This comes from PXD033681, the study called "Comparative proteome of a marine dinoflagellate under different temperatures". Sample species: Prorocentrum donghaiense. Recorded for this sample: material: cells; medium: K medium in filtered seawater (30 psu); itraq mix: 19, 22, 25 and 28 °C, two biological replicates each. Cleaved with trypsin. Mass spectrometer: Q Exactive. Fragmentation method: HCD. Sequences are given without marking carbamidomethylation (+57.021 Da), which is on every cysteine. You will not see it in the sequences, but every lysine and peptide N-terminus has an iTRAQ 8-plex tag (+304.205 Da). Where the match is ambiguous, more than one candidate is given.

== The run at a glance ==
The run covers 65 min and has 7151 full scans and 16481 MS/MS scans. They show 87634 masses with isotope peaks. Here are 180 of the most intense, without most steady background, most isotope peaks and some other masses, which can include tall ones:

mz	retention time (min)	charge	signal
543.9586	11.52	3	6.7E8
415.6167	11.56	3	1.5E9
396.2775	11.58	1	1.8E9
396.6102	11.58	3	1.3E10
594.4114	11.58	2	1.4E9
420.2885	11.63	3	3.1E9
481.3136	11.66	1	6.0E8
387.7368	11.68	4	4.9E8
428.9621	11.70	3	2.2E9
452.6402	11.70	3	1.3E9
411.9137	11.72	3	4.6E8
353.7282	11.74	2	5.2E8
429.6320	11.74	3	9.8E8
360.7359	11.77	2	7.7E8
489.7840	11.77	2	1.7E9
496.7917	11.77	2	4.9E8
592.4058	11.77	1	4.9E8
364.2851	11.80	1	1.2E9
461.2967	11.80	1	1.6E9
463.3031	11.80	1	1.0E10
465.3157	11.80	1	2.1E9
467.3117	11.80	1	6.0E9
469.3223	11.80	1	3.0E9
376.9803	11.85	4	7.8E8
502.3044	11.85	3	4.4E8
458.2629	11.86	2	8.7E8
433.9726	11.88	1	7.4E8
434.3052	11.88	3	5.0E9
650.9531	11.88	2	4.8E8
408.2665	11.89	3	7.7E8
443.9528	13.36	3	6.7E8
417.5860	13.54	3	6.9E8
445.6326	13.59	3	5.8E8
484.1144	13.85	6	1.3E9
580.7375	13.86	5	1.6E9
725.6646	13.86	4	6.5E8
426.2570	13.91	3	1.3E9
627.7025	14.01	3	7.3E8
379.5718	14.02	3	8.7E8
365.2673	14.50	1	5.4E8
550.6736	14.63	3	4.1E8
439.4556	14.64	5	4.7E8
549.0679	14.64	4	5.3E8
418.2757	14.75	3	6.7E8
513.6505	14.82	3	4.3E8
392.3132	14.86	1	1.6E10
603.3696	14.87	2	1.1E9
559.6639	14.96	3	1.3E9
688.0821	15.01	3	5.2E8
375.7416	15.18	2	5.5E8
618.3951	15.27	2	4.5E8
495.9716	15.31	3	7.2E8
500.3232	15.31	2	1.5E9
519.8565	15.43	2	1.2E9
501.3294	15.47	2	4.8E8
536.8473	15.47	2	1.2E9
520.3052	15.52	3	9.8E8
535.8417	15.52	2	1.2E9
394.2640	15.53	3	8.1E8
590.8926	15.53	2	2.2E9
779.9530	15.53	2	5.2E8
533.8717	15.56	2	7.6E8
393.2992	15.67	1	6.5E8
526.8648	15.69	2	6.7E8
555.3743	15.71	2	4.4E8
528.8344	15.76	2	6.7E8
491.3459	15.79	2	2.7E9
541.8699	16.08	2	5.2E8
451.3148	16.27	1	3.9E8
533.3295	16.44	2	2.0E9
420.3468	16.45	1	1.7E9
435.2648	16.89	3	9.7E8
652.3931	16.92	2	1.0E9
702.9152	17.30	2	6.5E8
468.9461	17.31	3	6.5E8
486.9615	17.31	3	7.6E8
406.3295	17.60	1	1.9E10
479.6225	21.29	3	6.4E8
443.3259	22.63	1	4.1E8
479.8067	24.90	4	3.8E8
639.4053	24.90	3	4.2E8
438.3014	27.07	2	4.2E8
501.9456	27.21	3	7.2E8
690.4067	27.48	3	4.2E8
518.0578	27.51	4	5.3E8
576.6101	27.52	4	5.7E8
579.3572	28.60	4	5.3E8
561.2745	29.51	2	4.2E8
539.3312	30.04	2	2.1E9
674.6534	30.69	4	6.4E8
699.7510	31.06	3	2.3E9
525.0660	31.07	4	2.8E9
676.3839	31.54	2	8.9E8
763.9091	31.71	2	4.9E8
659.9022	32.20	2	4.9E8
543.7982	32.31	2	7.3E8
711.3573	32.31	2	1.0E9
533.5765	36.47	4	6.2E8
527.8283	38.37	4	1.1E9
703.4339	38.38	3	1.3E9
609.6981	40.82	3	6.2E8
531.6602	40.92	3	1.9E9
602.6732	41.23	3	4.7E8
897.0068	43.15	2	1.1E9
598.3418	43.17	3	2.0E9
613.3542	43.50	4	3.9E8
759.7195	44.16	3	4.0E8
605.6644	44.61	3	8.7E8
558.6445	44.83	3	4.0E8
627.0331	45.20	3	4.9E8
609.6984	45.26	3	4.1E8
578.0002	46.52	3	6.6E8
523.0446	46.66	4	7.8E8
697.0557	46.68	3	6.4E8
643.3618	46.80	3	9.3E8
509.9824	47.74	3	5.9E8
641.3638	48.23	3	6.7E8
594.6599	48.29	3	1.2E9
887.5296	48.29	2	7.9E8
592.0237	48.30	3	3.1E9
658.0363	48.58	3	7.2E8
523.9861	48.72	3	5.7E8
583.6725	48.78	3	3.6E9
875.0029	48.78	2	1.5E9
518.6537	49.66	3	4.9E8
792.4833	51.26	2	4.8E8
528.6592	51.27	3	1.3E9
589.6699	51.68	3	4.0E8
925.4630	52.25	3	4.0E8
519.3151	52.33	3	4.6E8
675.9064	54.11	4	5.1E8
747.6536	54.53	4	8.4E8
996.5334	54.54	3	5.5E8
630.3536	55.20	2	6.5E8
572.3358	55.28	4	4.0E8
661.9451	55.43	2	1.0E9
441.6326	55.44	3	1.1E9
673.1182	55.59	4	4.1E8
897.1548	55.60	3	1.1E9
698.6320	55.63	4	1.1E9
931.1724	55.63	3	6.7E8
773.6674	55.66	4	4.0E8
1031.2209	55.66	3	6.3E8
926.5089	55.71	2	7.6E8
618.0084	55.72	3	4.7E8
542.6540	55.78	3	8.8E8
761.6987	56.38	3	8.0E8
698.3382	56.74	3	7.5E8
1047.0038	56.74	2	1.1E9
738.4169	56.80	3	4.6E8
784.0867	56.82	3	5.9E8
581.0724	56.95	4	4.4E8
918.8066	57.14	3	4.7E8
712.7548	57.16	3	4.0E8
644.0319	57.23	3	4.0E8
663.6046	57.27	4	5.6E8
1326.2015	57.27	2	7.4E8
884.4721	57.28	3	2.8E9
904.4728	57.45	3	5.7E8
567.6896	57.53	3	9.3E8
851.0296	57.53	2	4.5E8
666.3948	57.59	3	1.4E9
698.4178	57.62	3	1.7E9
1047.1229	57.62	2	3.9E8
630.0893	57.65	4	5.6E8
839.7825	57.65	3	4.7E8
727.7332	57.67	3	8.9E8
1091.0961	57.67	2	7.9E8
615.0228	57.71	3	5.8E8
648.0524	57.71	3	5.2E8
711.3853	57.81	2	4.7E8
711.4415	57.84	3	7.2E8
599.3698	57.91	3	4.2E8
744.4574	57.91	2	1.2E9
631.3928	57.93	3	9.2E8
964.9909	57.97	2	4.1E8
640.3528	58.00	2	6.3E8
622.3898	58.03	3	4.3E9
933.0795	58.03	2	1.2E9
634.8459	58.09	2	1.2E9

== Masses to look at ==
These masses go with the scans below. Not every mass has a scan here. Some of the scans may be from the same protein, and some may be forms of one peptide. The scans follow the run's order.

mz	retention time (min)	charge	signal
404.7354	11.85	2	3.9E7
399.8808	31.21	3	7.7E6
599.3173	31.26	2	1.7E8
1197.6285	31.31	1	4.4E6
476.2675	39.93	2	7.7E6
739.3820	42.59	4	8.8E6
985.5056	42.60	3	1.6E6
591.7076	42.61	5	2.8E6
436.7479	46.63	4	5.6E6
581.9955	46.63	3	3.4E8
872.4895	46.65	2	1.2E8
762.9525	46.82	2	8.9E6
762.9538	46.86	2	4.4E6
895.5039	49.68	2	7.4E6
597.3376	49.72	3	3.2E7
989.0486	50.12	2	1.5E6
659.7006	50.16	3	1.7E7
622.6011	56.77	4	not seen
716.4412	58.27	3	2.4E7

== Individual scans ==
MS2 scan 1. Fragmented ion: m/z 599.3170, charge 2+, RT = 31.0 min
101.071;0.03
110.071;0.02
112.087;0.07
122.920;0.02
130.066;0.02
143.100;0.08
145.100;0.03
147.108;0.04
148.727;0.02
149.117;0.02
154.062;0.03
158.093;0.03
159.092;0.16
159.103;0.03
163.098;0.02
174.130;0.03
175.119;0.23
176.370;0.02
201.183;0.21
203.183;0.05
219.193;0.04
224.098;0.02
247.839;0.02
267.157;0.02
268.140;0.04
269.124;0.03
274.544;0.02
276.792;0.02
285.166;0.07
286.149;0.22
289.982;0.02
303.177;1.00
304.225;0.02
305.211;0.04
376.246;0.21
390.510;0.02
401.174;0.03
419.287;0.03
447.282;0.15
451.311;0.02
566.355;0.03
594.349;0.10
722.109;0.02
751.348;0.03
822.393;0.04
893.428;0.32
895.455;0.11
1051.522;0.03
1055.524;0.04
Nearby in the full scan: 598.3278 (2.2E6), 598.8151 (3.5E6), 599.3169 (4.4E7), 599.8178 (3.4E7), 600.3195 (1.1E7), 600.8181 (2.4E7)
Assigned peaks:
101.071	imm. Q
112.087	imm. R-NH3
158.093	y1-NH3
159.092	imm. W
175.119	y1
285.166	y2-H2O
286.149	y2-NH3
303.177	y2
305.211	intact tag
376.246	b1
401.174	y3-NH3
419.287	a2
447.282	b2
566.355	a3
594.349	b3
751.348	y5
822.393	y6
895.455	b5
Plausible peptides:
  AAFWDQR | 90%

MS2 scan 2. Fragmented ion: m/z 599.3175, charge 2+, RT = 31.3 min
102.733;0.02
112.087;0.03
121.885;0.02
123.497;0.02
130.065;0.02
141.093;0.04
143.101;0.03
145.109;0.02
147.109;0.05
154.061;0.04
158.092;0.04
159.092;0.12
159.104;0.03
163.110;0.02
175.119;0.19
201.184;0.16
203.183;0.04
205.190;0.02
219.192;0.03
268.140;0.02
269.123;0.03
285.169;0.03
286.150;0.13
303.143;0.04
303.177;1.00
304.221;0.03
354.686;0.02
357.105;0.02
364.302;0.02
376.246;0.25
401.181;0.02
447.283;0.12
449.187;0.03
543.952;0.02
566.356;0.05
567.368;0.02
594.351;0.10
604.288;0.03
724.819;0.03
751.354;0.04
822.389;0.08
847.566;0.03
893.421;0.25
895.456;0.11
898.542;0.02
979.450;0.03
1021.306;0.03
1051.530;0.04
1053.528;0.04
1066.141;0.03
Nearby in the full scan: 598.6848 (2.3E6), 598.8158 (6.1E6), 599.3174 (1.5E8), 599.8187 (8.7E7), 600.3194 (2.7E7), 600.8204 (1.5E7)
The same precursor as scan 1 and at about the same time. Shared peaks include scan 1's b1, b2, b3, b5, y1, y2, y5 and y6.
Assigned peaks:
112.087	imm. R-NH3
158.092	y1-NH3
159.092	imm. W
175.119	y1
285.169	y2-H2O
286.150	y2-NH3
303.177	y2
376.246	b1
401.181	y3-NH3
447.283	b2
566.356	a3
594.351	b3
604.288	y4
751.354	y5
822.389	y6
895.456	b5
Plausible peptides:
  AAFWDQR | 98%

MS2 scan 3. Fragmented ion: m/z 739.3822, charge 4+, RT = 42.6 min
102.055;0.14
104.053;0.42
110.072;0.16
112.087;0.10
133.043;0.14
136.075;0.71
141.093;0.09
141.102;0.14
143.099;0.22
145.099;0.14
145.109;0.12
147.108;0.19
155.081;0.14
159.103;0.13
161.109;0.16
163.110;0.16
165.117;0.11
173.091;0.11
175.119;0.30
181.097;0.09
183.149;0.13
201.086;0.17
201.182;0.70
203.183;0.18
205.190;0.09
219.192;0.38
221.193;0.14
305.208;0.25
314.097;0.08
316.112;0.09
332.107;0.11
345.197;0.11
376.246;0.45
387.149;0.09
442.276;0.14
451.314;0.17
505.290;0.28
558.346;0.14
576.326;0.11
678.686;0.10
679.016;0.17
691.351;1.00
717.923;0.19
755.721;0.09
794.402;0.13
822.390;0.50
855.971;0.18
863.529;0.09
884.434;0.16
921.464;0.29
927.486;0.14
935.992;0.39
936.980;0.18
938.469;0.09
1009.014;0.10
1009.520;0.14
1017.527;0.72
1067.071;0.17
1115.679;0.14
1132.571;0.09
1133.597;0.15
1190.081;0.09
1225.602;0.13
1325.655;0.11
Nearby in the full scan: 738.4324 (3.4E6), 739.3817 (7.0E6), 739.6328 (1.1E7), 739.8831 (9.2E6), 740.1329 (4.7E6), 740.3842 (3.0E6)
Assigned peaks:
102.055	imm. E
104.053	imm. M
112.087	imm. R-NH3
133.043	imm. C(cam)
136.075	imm. Y
173.091	int EA-CO
175.119	y1
201.086	int EA
305.208	intact tag
316.112	int EAD
376.246	b1
442.276	y4
505.290	b2
558.346	y8++
576.326	b3
678.686	y14+++
679.016	y14+++ M+1
691.351	b4
717.923	y10++
794.402	a5
822.390	b5
855.971	y12++
921.464	b6
927.486	b19+++
935.992	y13++
1009.014	y14-NH3++
1009.520	y14-NH3++ M+1
1017.527	y14++
1067.071	y15++
1115.679	y8
1132.571	y16++
1190.081	y17++
1225.602	y18++
Plausible peptides:
  AEADMVYCFEYRPSGKPIGR | 99%

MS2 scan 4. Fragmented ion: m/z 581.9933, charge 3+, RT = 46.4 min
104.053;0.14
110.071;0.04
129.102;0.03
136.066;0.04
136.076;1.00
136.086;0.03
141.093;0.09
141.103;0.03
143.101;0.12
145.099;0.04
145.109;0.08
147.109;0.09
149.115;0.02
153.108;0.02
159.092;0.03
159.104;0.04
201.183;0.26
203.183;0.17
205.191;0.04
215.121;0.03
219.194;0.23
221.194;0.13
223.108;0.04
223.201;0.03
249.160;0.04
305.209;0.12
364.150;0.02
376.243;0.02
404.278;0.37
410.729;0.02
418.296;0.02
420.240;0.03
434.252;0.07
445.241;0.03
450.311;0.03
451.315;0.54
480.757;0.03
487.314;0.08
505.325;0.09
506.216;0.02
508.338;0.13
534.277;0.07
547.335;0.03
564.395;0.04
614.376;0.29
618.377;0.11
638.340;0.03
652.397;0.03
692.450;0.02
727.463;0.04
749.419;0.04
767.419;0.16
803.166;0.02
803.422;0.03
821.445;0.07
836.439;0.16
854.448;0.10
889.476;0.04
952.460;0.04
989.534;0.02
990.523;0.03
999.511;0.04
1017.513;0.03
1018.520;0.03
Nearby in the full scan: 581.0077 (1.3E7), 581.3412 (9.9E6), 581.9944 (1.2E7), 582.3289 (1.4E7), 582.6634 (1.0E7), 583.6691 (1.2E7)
Assigned peaks:
136.076	imm. Y
305.209	intact tag
364.150	int TFD
404.278	b1
451.315	y1
487.314	b2-H2O
505.325	b2
614.376	y2
652.397	b3
727.463	y3
767.419	b4
836.439	b5-H2O
854.448	b5
999.511	b6-H2O
1017.513	b6
1018.520	b6 M+1
Plausible peptides:
  VTFDSYLYK | 99%

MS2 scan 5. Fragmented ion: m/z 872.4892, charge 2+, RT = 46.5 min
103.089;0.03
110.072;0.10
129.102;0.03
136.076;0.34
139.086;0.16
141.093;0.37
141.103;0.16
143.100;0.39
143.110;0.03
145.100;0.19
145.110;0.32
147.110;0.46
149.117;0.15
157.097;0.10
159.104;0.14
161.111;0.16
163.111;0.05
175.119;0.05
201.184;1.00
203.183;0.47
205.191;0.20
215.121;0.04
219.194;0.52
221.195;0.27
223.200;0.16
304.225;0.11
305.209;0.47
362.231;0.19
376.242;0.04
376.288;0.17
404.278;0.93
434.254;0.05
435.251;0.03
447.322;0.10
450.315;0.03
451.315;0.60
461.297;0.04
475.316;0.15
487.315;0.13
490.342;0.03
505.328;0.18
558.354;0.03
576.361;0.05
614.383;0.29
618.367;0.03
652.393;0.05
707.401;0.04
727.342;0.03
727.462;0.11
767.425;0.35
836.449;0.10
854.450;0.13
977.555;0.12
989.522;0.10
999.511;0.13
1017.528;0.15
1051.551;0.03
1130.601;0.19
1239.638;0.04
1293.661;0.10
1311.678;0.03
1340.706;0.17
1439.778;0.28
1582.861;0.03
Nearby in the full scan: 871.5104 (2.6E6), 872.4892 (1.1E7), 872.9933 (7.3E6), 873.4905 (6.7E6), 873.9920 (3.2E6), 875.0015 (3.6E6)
The same neutral mass as scan 4, in a different charge state and at about the same time. The peaks in common include scan 4's b2, b3, b4, b5, b6, y1, y2 and y3.
Assigned peaks:
136.076	imm. Y
305.209	intact tag
376.288	a1
404.278	b1
451.315	y1
487.315	b2-H2O
505.328	b2
614.383	y2
652.393	b3
727.462	y3
767.425	b4
836.449	b5-H2O
854.450	b5
977.555	y5
989.522	a6
999.511	b6-H2O
1017.528	b6
1130.601	b7
1239.638	y7
1293.661	b8
1340.706	y8
Plausible peptides:
  VTFDSYLYK | 99%

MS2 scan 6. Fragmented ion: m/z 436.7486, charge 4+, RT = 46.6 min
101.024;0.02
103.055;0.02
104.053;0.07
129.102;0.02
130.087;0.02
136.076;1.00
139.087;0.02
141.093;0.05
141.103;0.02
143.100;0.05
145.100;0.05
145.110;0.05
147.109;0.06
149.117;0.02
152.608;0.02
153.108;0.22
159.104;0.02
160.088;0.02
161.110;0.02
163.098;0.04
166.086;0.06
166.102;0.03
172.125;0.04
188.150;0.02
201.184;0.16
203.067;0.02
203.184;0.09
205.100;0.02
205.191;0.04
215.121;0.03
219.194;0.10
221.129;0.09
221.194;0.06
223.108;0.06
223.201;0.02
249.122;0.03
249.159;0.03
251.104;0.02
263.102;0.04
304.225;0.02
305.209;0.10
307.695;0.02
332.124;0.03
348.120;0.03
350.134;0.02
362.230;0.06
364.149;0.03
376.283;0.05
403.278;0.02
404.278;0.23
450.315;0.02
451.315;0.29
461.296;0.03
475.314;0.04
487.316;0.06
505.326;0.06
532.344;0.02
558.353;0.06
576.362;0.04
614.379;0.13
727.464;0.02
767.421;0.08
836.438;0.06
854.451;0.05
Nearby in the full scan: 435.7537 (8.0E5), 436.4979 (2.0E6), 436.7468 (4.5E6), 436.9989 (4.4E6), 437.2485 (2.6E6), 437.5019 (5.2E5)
The same neutral mass as scan 5, in a different charge state and at about the same time. Recurring here: that scan's b1, b2, b4, b5, y1, y2 and y3.
Assigned peaks:
136.076	imm. Y
203.067	int DS
221.129	int TF-CO
223.108	int SY-CO
249.122	int TF
251.104	int SY
263.102	int FD
305.209	intact tag
307.695	y2++
332.124	int FDS-H2O
350.134	int FDS
364.149	int TFD
376.283	a1
404.278	b1
451.315	y1
487.316	b2-H2O
505.326	b2
614.379	y2
727.464	y3
767.421	b4
836.438	b5-H2O
854.451	b5
Plausible peptides:
  VTFDSYLYK | 99%

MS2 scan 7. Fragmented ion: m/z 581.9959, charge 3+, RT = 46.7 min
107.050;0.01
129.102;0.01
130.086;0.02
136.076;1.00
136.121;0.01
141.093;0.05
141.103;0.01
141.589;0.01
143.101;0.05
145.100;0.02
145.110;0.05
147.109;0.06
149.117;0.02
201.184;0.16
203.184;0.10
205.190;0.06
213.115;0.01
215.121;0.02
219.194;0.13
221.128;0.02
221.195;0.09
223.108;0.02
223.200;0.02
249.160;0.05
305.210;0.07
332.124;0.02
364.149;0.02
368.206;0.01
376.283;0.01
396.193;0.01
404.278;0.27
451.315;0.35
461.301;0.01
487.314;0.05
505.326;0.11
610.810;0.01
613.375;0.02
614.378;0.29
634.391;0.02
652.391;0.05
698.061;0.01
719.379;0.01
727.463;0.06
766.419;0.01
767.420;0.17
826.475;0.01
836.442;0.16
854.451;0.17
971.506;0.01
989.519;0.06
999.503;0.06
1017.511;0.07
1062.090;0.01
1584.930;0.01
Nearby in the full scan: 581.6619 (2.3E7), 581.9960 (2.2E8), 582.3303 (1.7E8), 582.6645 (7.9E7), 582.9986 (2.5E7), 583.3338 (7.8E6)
The same neutral mass as scan 6, at another charge and at about the same time. Recurring here: scan 6's b1, b2, b4, b5, y1, y2 and y3.
Assigned peaks:
136.076	imm. Y
305.210	intact tag
364.149	int TFD
376.283	a1
404.278	b1
451.315	y1
487.314	b2-H2O
505.326	b2
614.378	y2
652.391	b3
727.463	y3
767.420	b4
836.442	b5-H2O
854.451	b5
989.519	a6
999.503	b6-H2O
1017.511	b6
Plausible peptides:
  VTFDSYLYK | 99%

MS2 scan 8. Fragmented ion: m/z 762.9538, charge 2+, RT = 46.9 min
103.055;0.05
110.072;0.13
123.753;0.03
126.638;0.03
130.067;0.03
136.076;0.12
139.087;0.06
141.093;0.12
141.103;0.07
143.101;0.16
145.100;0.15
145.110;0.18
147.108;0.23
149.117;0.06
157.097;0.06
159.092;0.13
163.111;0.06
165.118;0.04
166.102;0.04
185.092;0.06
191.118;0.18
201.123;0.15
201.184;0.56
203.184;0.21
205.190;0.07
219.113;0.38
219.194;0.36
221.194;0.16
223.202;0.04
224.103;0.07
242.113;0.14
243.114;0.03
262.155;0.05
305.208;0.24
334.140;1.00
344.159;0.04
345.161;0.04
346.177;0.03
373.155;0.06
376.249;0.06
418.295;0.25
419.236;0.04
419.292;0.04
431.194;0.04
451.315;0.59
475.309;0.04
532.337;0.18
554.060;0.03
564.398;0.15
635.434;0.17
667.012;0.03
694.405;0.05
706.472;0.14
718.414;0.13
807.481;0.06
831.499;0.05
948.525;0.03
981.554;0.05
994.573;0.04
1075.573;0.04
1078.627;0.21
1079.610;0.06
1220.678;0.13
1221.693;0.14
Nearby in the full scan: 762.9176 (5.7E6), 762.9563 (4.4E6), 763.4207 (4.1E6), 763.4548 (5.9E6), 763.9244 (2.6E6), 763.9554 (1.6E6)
Assigned peaks:
159.092	imm. W
418.295	b1
451.315	y1
532.337	b2
694.405	y3
718.414	b3
807.481	y4
831.499	b4
Plausible peptides:
  LNWLNEK | 95%

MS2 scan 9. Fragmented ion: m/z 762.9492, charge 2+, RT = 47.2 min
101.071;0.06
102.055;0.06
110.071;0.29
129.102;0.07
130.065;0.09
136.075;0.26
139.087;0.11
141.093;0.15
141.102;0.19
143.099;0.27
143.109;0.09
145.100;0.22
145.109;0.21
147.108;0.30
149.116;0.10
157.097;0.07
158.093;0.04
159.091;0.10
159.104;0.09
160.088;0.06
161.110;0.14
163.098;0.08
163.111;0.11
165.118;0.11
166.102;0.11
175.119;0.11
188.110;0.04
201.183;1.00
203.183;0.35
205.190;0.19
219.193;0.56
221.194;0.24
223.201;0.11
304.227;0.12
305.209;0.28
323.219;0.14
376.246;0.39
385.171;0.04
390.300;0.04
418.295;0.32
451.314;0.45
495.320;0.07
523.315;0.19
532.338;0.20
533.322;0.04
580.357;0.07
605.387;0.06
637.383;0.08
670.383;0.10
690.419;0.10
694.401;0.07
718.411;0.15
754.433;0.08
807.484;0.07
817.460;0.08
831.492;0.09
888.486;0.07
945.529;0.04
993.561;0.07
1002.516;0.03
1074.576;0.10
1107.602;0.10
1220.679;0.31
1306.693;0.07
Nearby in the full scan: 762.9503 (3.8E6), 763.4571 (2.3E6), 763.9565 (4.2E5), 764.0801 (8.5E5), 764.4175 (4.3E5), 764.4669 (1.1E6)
The same precursor as scan 8 and at about the same time. The peaks in common include that scan's b1, b2, b3, b4, y1, y3 and y4.
Assigned peaks:
102.055	imm. E
159.091	imm. W
305.209	intact tag
390.300	a1
418.295	b1
451.314	y1
532.338	b2
580.357	y2
690.419	a3
694.401	y3
718.411	b3
754.433	prec-NH3++
807.484	y4
831.492	b4
945.529	b5
993.561	y5
1074.576	b6
1107.602	y6
Plausible peptides:
  LNWLNEK | 99%

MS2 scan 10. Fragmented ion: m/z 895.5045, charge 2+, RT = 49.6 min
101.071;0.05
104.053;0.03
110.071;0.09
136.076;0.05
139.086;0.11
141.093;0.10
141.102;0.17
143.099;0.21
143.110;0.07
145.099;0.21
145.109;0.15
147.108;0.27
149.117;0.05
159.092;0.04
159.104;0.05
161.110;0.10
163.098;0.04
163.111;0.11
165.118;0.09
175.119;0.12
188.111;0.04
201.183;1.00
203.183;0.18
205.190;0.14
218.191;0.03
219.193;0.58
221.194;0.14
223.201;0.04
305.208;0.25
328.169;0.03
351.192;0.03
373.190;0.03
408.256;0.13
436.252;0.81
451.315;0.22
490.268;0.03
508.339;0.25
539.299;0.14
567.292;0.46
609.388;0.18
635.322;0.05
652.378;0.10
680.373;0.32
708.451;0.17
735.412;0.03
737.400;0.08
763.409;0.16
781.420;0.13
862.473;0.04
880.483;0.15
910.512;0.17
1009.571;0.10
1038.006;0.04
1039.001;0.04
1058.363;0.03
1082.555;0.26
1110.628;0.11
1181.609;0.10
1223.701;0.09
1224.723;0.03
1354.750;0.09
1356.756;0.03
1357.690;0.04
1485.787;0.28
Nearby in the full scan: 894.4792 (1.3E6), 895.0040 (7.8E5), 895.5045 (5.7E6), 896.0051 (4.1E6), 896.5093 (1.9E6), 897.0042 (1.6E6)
Assigned peaks:
104.053	imm. M
305.208	intact tag
408.256	a1
436.252	b1
451.315	y1
508.339	y2
539.299	a2
567.292	b2
609.388	y3
652.378	a3
680.373	b3
708.451	y4
763.409	b4-H2O
781.420	b4
862.473	b5-H2O
880.483	b5
910.512	y6
1009.571	y7
1082.555	b7
1110.628	y8
1181.609	b8
1223.701	y9
1354.750	y10
Plausible peptides:
  MMLTVSDVTGK | 99%

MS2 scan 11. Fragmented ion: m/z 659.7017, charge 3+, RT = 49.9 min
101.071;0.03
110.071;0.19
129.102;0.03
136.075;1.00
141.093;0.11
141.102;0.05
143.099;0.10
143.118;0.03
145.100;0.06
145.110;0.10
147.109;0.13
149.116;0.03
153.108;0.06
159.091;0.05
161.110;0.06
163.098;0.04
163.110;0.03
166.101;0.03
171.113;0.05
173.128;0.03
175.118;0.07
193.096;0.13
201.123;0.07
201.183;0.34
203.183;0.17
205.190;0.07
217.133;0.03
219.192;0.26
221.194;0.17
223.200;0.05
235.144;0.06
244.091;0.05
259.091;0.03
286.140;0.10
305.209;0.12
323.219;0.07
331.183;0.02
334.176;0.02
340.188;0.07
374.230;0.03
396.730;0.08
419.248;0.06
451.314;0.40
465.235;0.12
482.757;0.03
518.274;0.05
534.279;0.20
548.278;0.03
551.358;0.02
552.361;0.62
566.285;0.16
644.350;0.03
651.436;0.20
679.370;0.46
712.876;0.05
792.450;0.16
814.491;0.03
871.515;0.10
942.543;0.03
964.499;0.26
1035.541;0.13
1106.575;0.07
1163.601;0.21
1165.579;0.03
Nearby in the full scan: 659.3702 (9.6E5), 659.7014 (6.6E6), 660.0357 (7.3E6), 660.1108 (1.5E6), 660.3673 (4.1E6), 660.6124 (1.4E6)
Assigned peaks:
136.075	imm. Y
143.118	int IG-CO
171.113	int IG
173.128	int VT-CO
201.123	int VT
244.091	int GDA
305.209	intact tag
451.314	y1
465.235	b1
548.278	b2-H2O
552.361	y2
566.285	b2
651.436	y3
679.370	b3
792.450	b4
814.491	y4
871.515	y5
942.543	y6
964.499	b6
1035.541	b7
1106.575	b8
1163.601	b9
Plausible peptides:
  CTLIGDAAGYVTK | 99%

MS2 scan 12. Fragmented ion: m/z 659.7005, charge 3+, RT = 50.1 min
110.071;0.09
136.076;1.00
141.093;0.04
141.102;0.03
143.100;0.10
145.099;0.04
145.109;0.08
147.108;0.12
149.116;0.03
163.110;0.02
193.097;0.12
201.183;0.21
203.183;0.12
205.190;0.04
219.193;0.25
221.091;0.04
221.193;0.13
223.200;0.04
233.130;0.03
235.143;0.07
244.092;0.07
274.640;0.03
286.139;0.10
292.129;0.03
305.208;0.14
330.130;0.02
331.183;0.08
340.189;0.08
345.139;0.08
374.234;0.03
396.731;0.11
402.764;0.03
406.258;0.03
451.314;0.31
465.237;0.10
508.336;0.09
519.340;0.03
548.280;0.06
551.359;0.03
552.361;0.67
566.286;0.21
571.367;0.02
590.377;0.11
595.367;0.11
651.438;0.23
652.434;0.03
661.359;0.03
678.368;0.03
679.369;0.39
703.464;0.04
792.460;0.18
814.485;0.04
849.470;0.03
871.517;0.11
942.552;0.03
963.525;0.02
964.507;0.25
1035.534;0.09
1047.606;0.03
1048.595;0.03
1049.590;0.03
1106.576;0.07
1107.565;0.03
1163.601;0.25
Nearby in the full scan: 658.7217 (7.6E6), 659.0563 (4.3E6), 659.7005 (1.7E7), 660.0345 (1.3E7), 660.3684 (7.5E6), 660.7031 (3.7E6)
The same precursor as scan 11 and at about the same time. Recurring here: that scan's b8, b9, y1, y2, y3, y4, y5 and y6.
Assigned peaks:
136.076	imm. Y
193.097	int GY-CO
221.091	int GY
244.092	int GDA
286.139	int IGD
292.129	int AGY
305.208	intact tag
451.314	y1
465.237	b1
548.280	b2-H2O
552.361	y2
566.286	b2
651.438	y3
661.359	b3-H2O
679.369	b3
792.460	b4
814.485	y4
849.470	b5
871.517	y5
942.552	y6
964.507	b6
1035.534	b7
1106.576	b8
1163.601	b9
Plausible peptides:
  CTLIGDAAGYVTK | 99%

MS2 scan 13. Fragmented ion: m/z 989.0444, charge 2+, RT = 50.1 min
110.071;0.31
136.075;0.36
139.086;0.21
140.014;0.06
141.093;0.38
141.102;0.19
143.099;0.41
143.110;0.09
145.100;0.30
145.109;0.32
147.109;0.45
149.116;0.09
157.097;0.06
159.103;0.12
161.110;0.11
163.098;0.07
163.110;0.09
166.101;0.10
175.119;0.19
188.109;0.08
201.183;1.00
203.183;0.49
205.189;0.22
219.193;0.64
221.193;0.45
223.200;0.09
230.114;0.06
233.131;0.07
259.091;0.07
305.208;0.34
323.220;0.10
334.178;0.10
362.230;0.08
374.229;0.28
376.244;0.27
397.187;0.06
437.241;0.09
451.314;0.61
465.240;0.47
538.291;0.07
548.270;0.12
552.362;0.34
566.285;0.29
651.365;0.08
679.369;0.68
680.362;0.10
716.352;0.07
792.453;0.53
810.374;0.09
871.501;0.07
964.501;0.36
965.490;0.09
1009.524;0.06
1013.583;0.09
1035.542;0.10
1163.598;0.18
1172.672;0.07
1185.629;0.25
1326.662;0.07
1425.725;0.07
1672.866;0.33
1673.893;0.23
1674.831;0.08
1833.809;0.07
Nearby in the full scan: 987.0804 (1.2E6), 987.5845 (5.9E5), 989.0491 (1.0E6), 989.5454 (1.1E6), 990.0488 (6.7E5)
Same neutral mass as scan 12, at another charge and at about the same time. Recurring here: that scan's b2, b3, b4, b6, b7, b9, y1 and y2.
Assigned peaks:
136.075	imm. Y
305.208	intact tag
437.241	a1
451.314	y1
465.240	b1
538.291	a2
548.270	b2-H2O
552.362	y2
566.285	b2
679.369	b3
792.453	b4
964.501	b6
1013.583	y7
1035.542	b7
1163.598	b9
1185.629	y9
1326.662	b10
1425.725	b11
Plausible peptides:
  CTLIGDAAGYVTK | 99%

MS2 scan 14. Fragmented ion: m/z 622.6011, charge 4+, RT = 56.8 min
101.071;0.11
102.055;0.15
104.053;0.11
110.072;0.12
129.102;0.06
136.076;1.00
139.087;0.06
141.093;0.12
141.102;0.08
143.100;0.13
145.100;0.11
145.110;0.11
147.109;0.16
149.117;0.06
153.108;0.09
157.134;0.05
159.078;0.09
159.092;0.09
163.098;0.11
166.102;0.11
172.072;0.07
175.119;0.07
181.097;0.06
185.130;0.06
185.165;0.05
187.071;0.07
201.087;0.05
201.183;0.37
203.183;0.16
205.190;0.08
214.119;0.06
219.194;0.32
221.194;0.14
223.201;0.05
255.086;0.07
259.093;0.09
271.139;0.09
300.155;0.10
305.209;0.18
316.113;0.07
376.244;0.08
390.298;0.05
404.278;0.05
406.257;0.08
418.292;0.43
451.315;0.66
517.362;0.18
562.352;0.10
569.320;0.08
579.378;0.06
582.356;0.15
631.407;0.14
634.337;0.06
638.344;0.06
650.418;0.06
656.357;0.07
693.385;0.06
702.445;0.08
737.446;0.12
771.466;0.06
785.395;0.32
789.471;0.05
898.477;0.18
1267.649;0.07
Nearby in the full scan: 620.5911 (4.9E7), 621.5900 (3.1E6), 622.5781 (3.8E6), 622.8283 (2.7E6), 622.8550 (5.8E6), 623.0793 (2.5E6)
Assigned peaks:
101.071	imm. Q
102.055	imm. E
136.076	imm. Y
271.139	int VGN
300.155	int ALD
305.209	intact tag
406.257	b1
451.315	y1
562.352	y2-NH3
569.320	b2
579.378	y2
638.344	b3-H2O
650.418	y3
656.357	b3
737.446	y4
785.395	b4
898.477	b5
Plausible peptides:
  TYSELVGNVALDALSAQK | 99%

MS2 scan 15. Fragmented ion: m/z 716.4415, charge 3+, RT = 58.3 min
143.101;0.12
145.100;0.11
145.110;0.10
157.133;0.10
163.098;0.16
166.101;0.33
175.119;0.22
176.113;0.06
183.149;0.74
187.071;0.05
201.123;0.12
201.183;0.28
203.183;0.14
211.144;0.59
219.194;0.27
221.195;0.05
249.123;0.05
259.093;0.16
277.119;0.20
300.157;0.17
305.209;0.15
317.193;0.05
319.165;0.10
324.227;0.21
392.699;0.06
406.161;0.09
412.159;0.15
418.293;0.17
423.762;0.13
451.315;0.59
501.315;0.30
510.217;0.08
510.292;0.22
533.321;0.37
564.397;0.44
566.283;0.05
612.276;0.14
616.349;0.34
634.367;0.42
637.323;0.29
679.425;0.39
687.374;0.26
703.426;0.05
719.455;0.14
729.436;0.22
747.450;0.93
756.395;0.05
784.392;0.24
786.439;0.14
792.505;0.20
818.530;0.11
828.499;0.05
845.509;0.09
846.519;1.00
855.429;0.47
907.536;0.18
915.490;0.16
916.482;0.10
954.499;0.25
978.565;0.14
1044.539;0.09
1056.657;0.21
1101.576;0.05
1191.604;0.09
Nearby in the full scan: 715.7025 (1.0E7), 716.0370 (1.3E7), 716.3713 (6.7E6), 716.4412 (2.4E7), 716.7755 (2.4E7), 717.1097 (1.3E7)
Assigned peaks:
183.149	int PI-CO
187.071	int AD
211.144	int PI
305.209	intact tag
324.227	int PIL
418.293	b1
451.315	y1
510.292	int PILAD
533.321	b2
564.397	y2
616.349	b3-H2O
634.367	b3
679.425	y3
719.455	a4
729.436	b4-H2O
747.450	b4
792.505	y4
828.499	b5-H2O
846.519	b5
907.536	y5
978.565	y6
1056.657	b7
Plausible peptides:
  LDTLVPILADLDLK | 99%

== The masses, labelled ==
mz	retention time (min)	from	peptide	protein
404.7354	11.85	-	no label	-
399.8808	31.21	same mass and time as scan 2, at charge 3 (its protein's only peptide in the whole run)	AAFWDQR	Uncharacterized protein (A0ABN9RIN4) (rests on one peptide)
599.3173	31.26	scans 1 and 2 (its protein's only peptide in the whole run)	AAFWDQR	Uncharacterized protein (A0ABN9RIN4) (rests on one peptide)
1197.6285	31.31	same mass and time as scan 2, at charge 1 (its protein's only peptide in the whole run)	AAFWDQR	Uncharacterized protein (A0ABN9RIN4) (rests on one peptide)
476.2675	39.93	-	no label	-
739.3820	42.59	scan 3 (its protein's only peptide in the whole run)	AEADMVYCFEYRPSGKPIGR	25S rRNA (uridine-N(3))-methyltransferase BMT5-like domain-containing protein (A0ABN9X7D0) (rests on one peptide)
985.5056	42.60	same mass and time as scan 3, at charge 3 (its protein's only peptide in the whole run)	AEADMVYCFEYRPSGKPIGR	25S rRNA (uridine-N(3))-methyltransferase BMT5-like domain-containing protein (A0ABN9X7D0) (rests on one peptide)
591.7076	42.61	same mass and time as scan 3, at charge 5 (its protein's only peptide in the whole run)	AEADMVYCFEYRPSGKPIGR	25S rRNA (uridine-N(3))-methyltransferase BMT5-like domain-containing protein (A0ABN9X7D0) (rests on one peptide)
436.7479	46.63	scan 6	VTFDSYLYK	geranylgeranyl diphosphate reductase (A0ABN9Y814)
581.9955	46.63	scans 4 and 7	VTFDSYLYK	geranylgeranyl diphosphate reductase (A0ABN9Y814)
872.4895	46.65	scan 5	VTFDSYLYK	geranylgeranyl diphosphate reductase (A0ABN9Y814)
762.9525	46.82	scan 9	LNWLNEK	Uncharacterized protein (A0ABN9XZE8)
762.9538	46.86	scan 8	LNWLNEK	Uncharacterized protein (A0ABN9XZE8)
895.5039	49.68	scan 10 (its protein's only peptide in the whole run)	MMLTVSDVTGK	Cation-transporting P-type ATPase C-terminal domain-containing protein (A0ABN9QFA7) (rests on one peptide)
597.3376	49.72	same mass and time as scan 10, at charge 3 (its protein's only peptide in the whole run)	MMLTVSDVTGK	Cation-transporting P-type ATPase C-terminal domain-containing protein (A0ABN9QFA7) (rests on one peptide)
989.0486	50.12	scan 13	CTLIGDAAGYVTK	geranylgeranyl diphosphate reductase (A0ABN9Y814)
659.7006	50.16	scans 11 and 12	CTLIGDAAGYVTK	geranylgeranyl diphosphate reductase (A0ABN9Y814)
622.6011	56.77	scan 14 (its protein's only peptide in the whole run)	TYSELVGNVALDALSAQK	Phosphofructokinase domain-containing protein (A0ABN9SB83) (rests on one peptide)
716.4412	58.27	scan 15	LDTLVPILADLDLK	Uncharacterized protein (A0ABN9XZE8)

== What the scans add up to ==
- Scans 4, 5, 6, 7, 11, 12 and 13: 2 peptides of geranylgeranyl diphosphate reductase (PCOR1329_LOCUS83360, A0ABN9Y814, Prorocentrum cordatum). These scans cover residues 374-386 and 469-477 of its 1016 residues.
- Scans 8, 9 and 15: 2 peptides of Uncharacterized protein (PCOR1329_LOCUS80285, A0ABN9XZE8, Prorocentrum cordatum). These scans cover residues 360-366 and 375-388 of its 901 residues.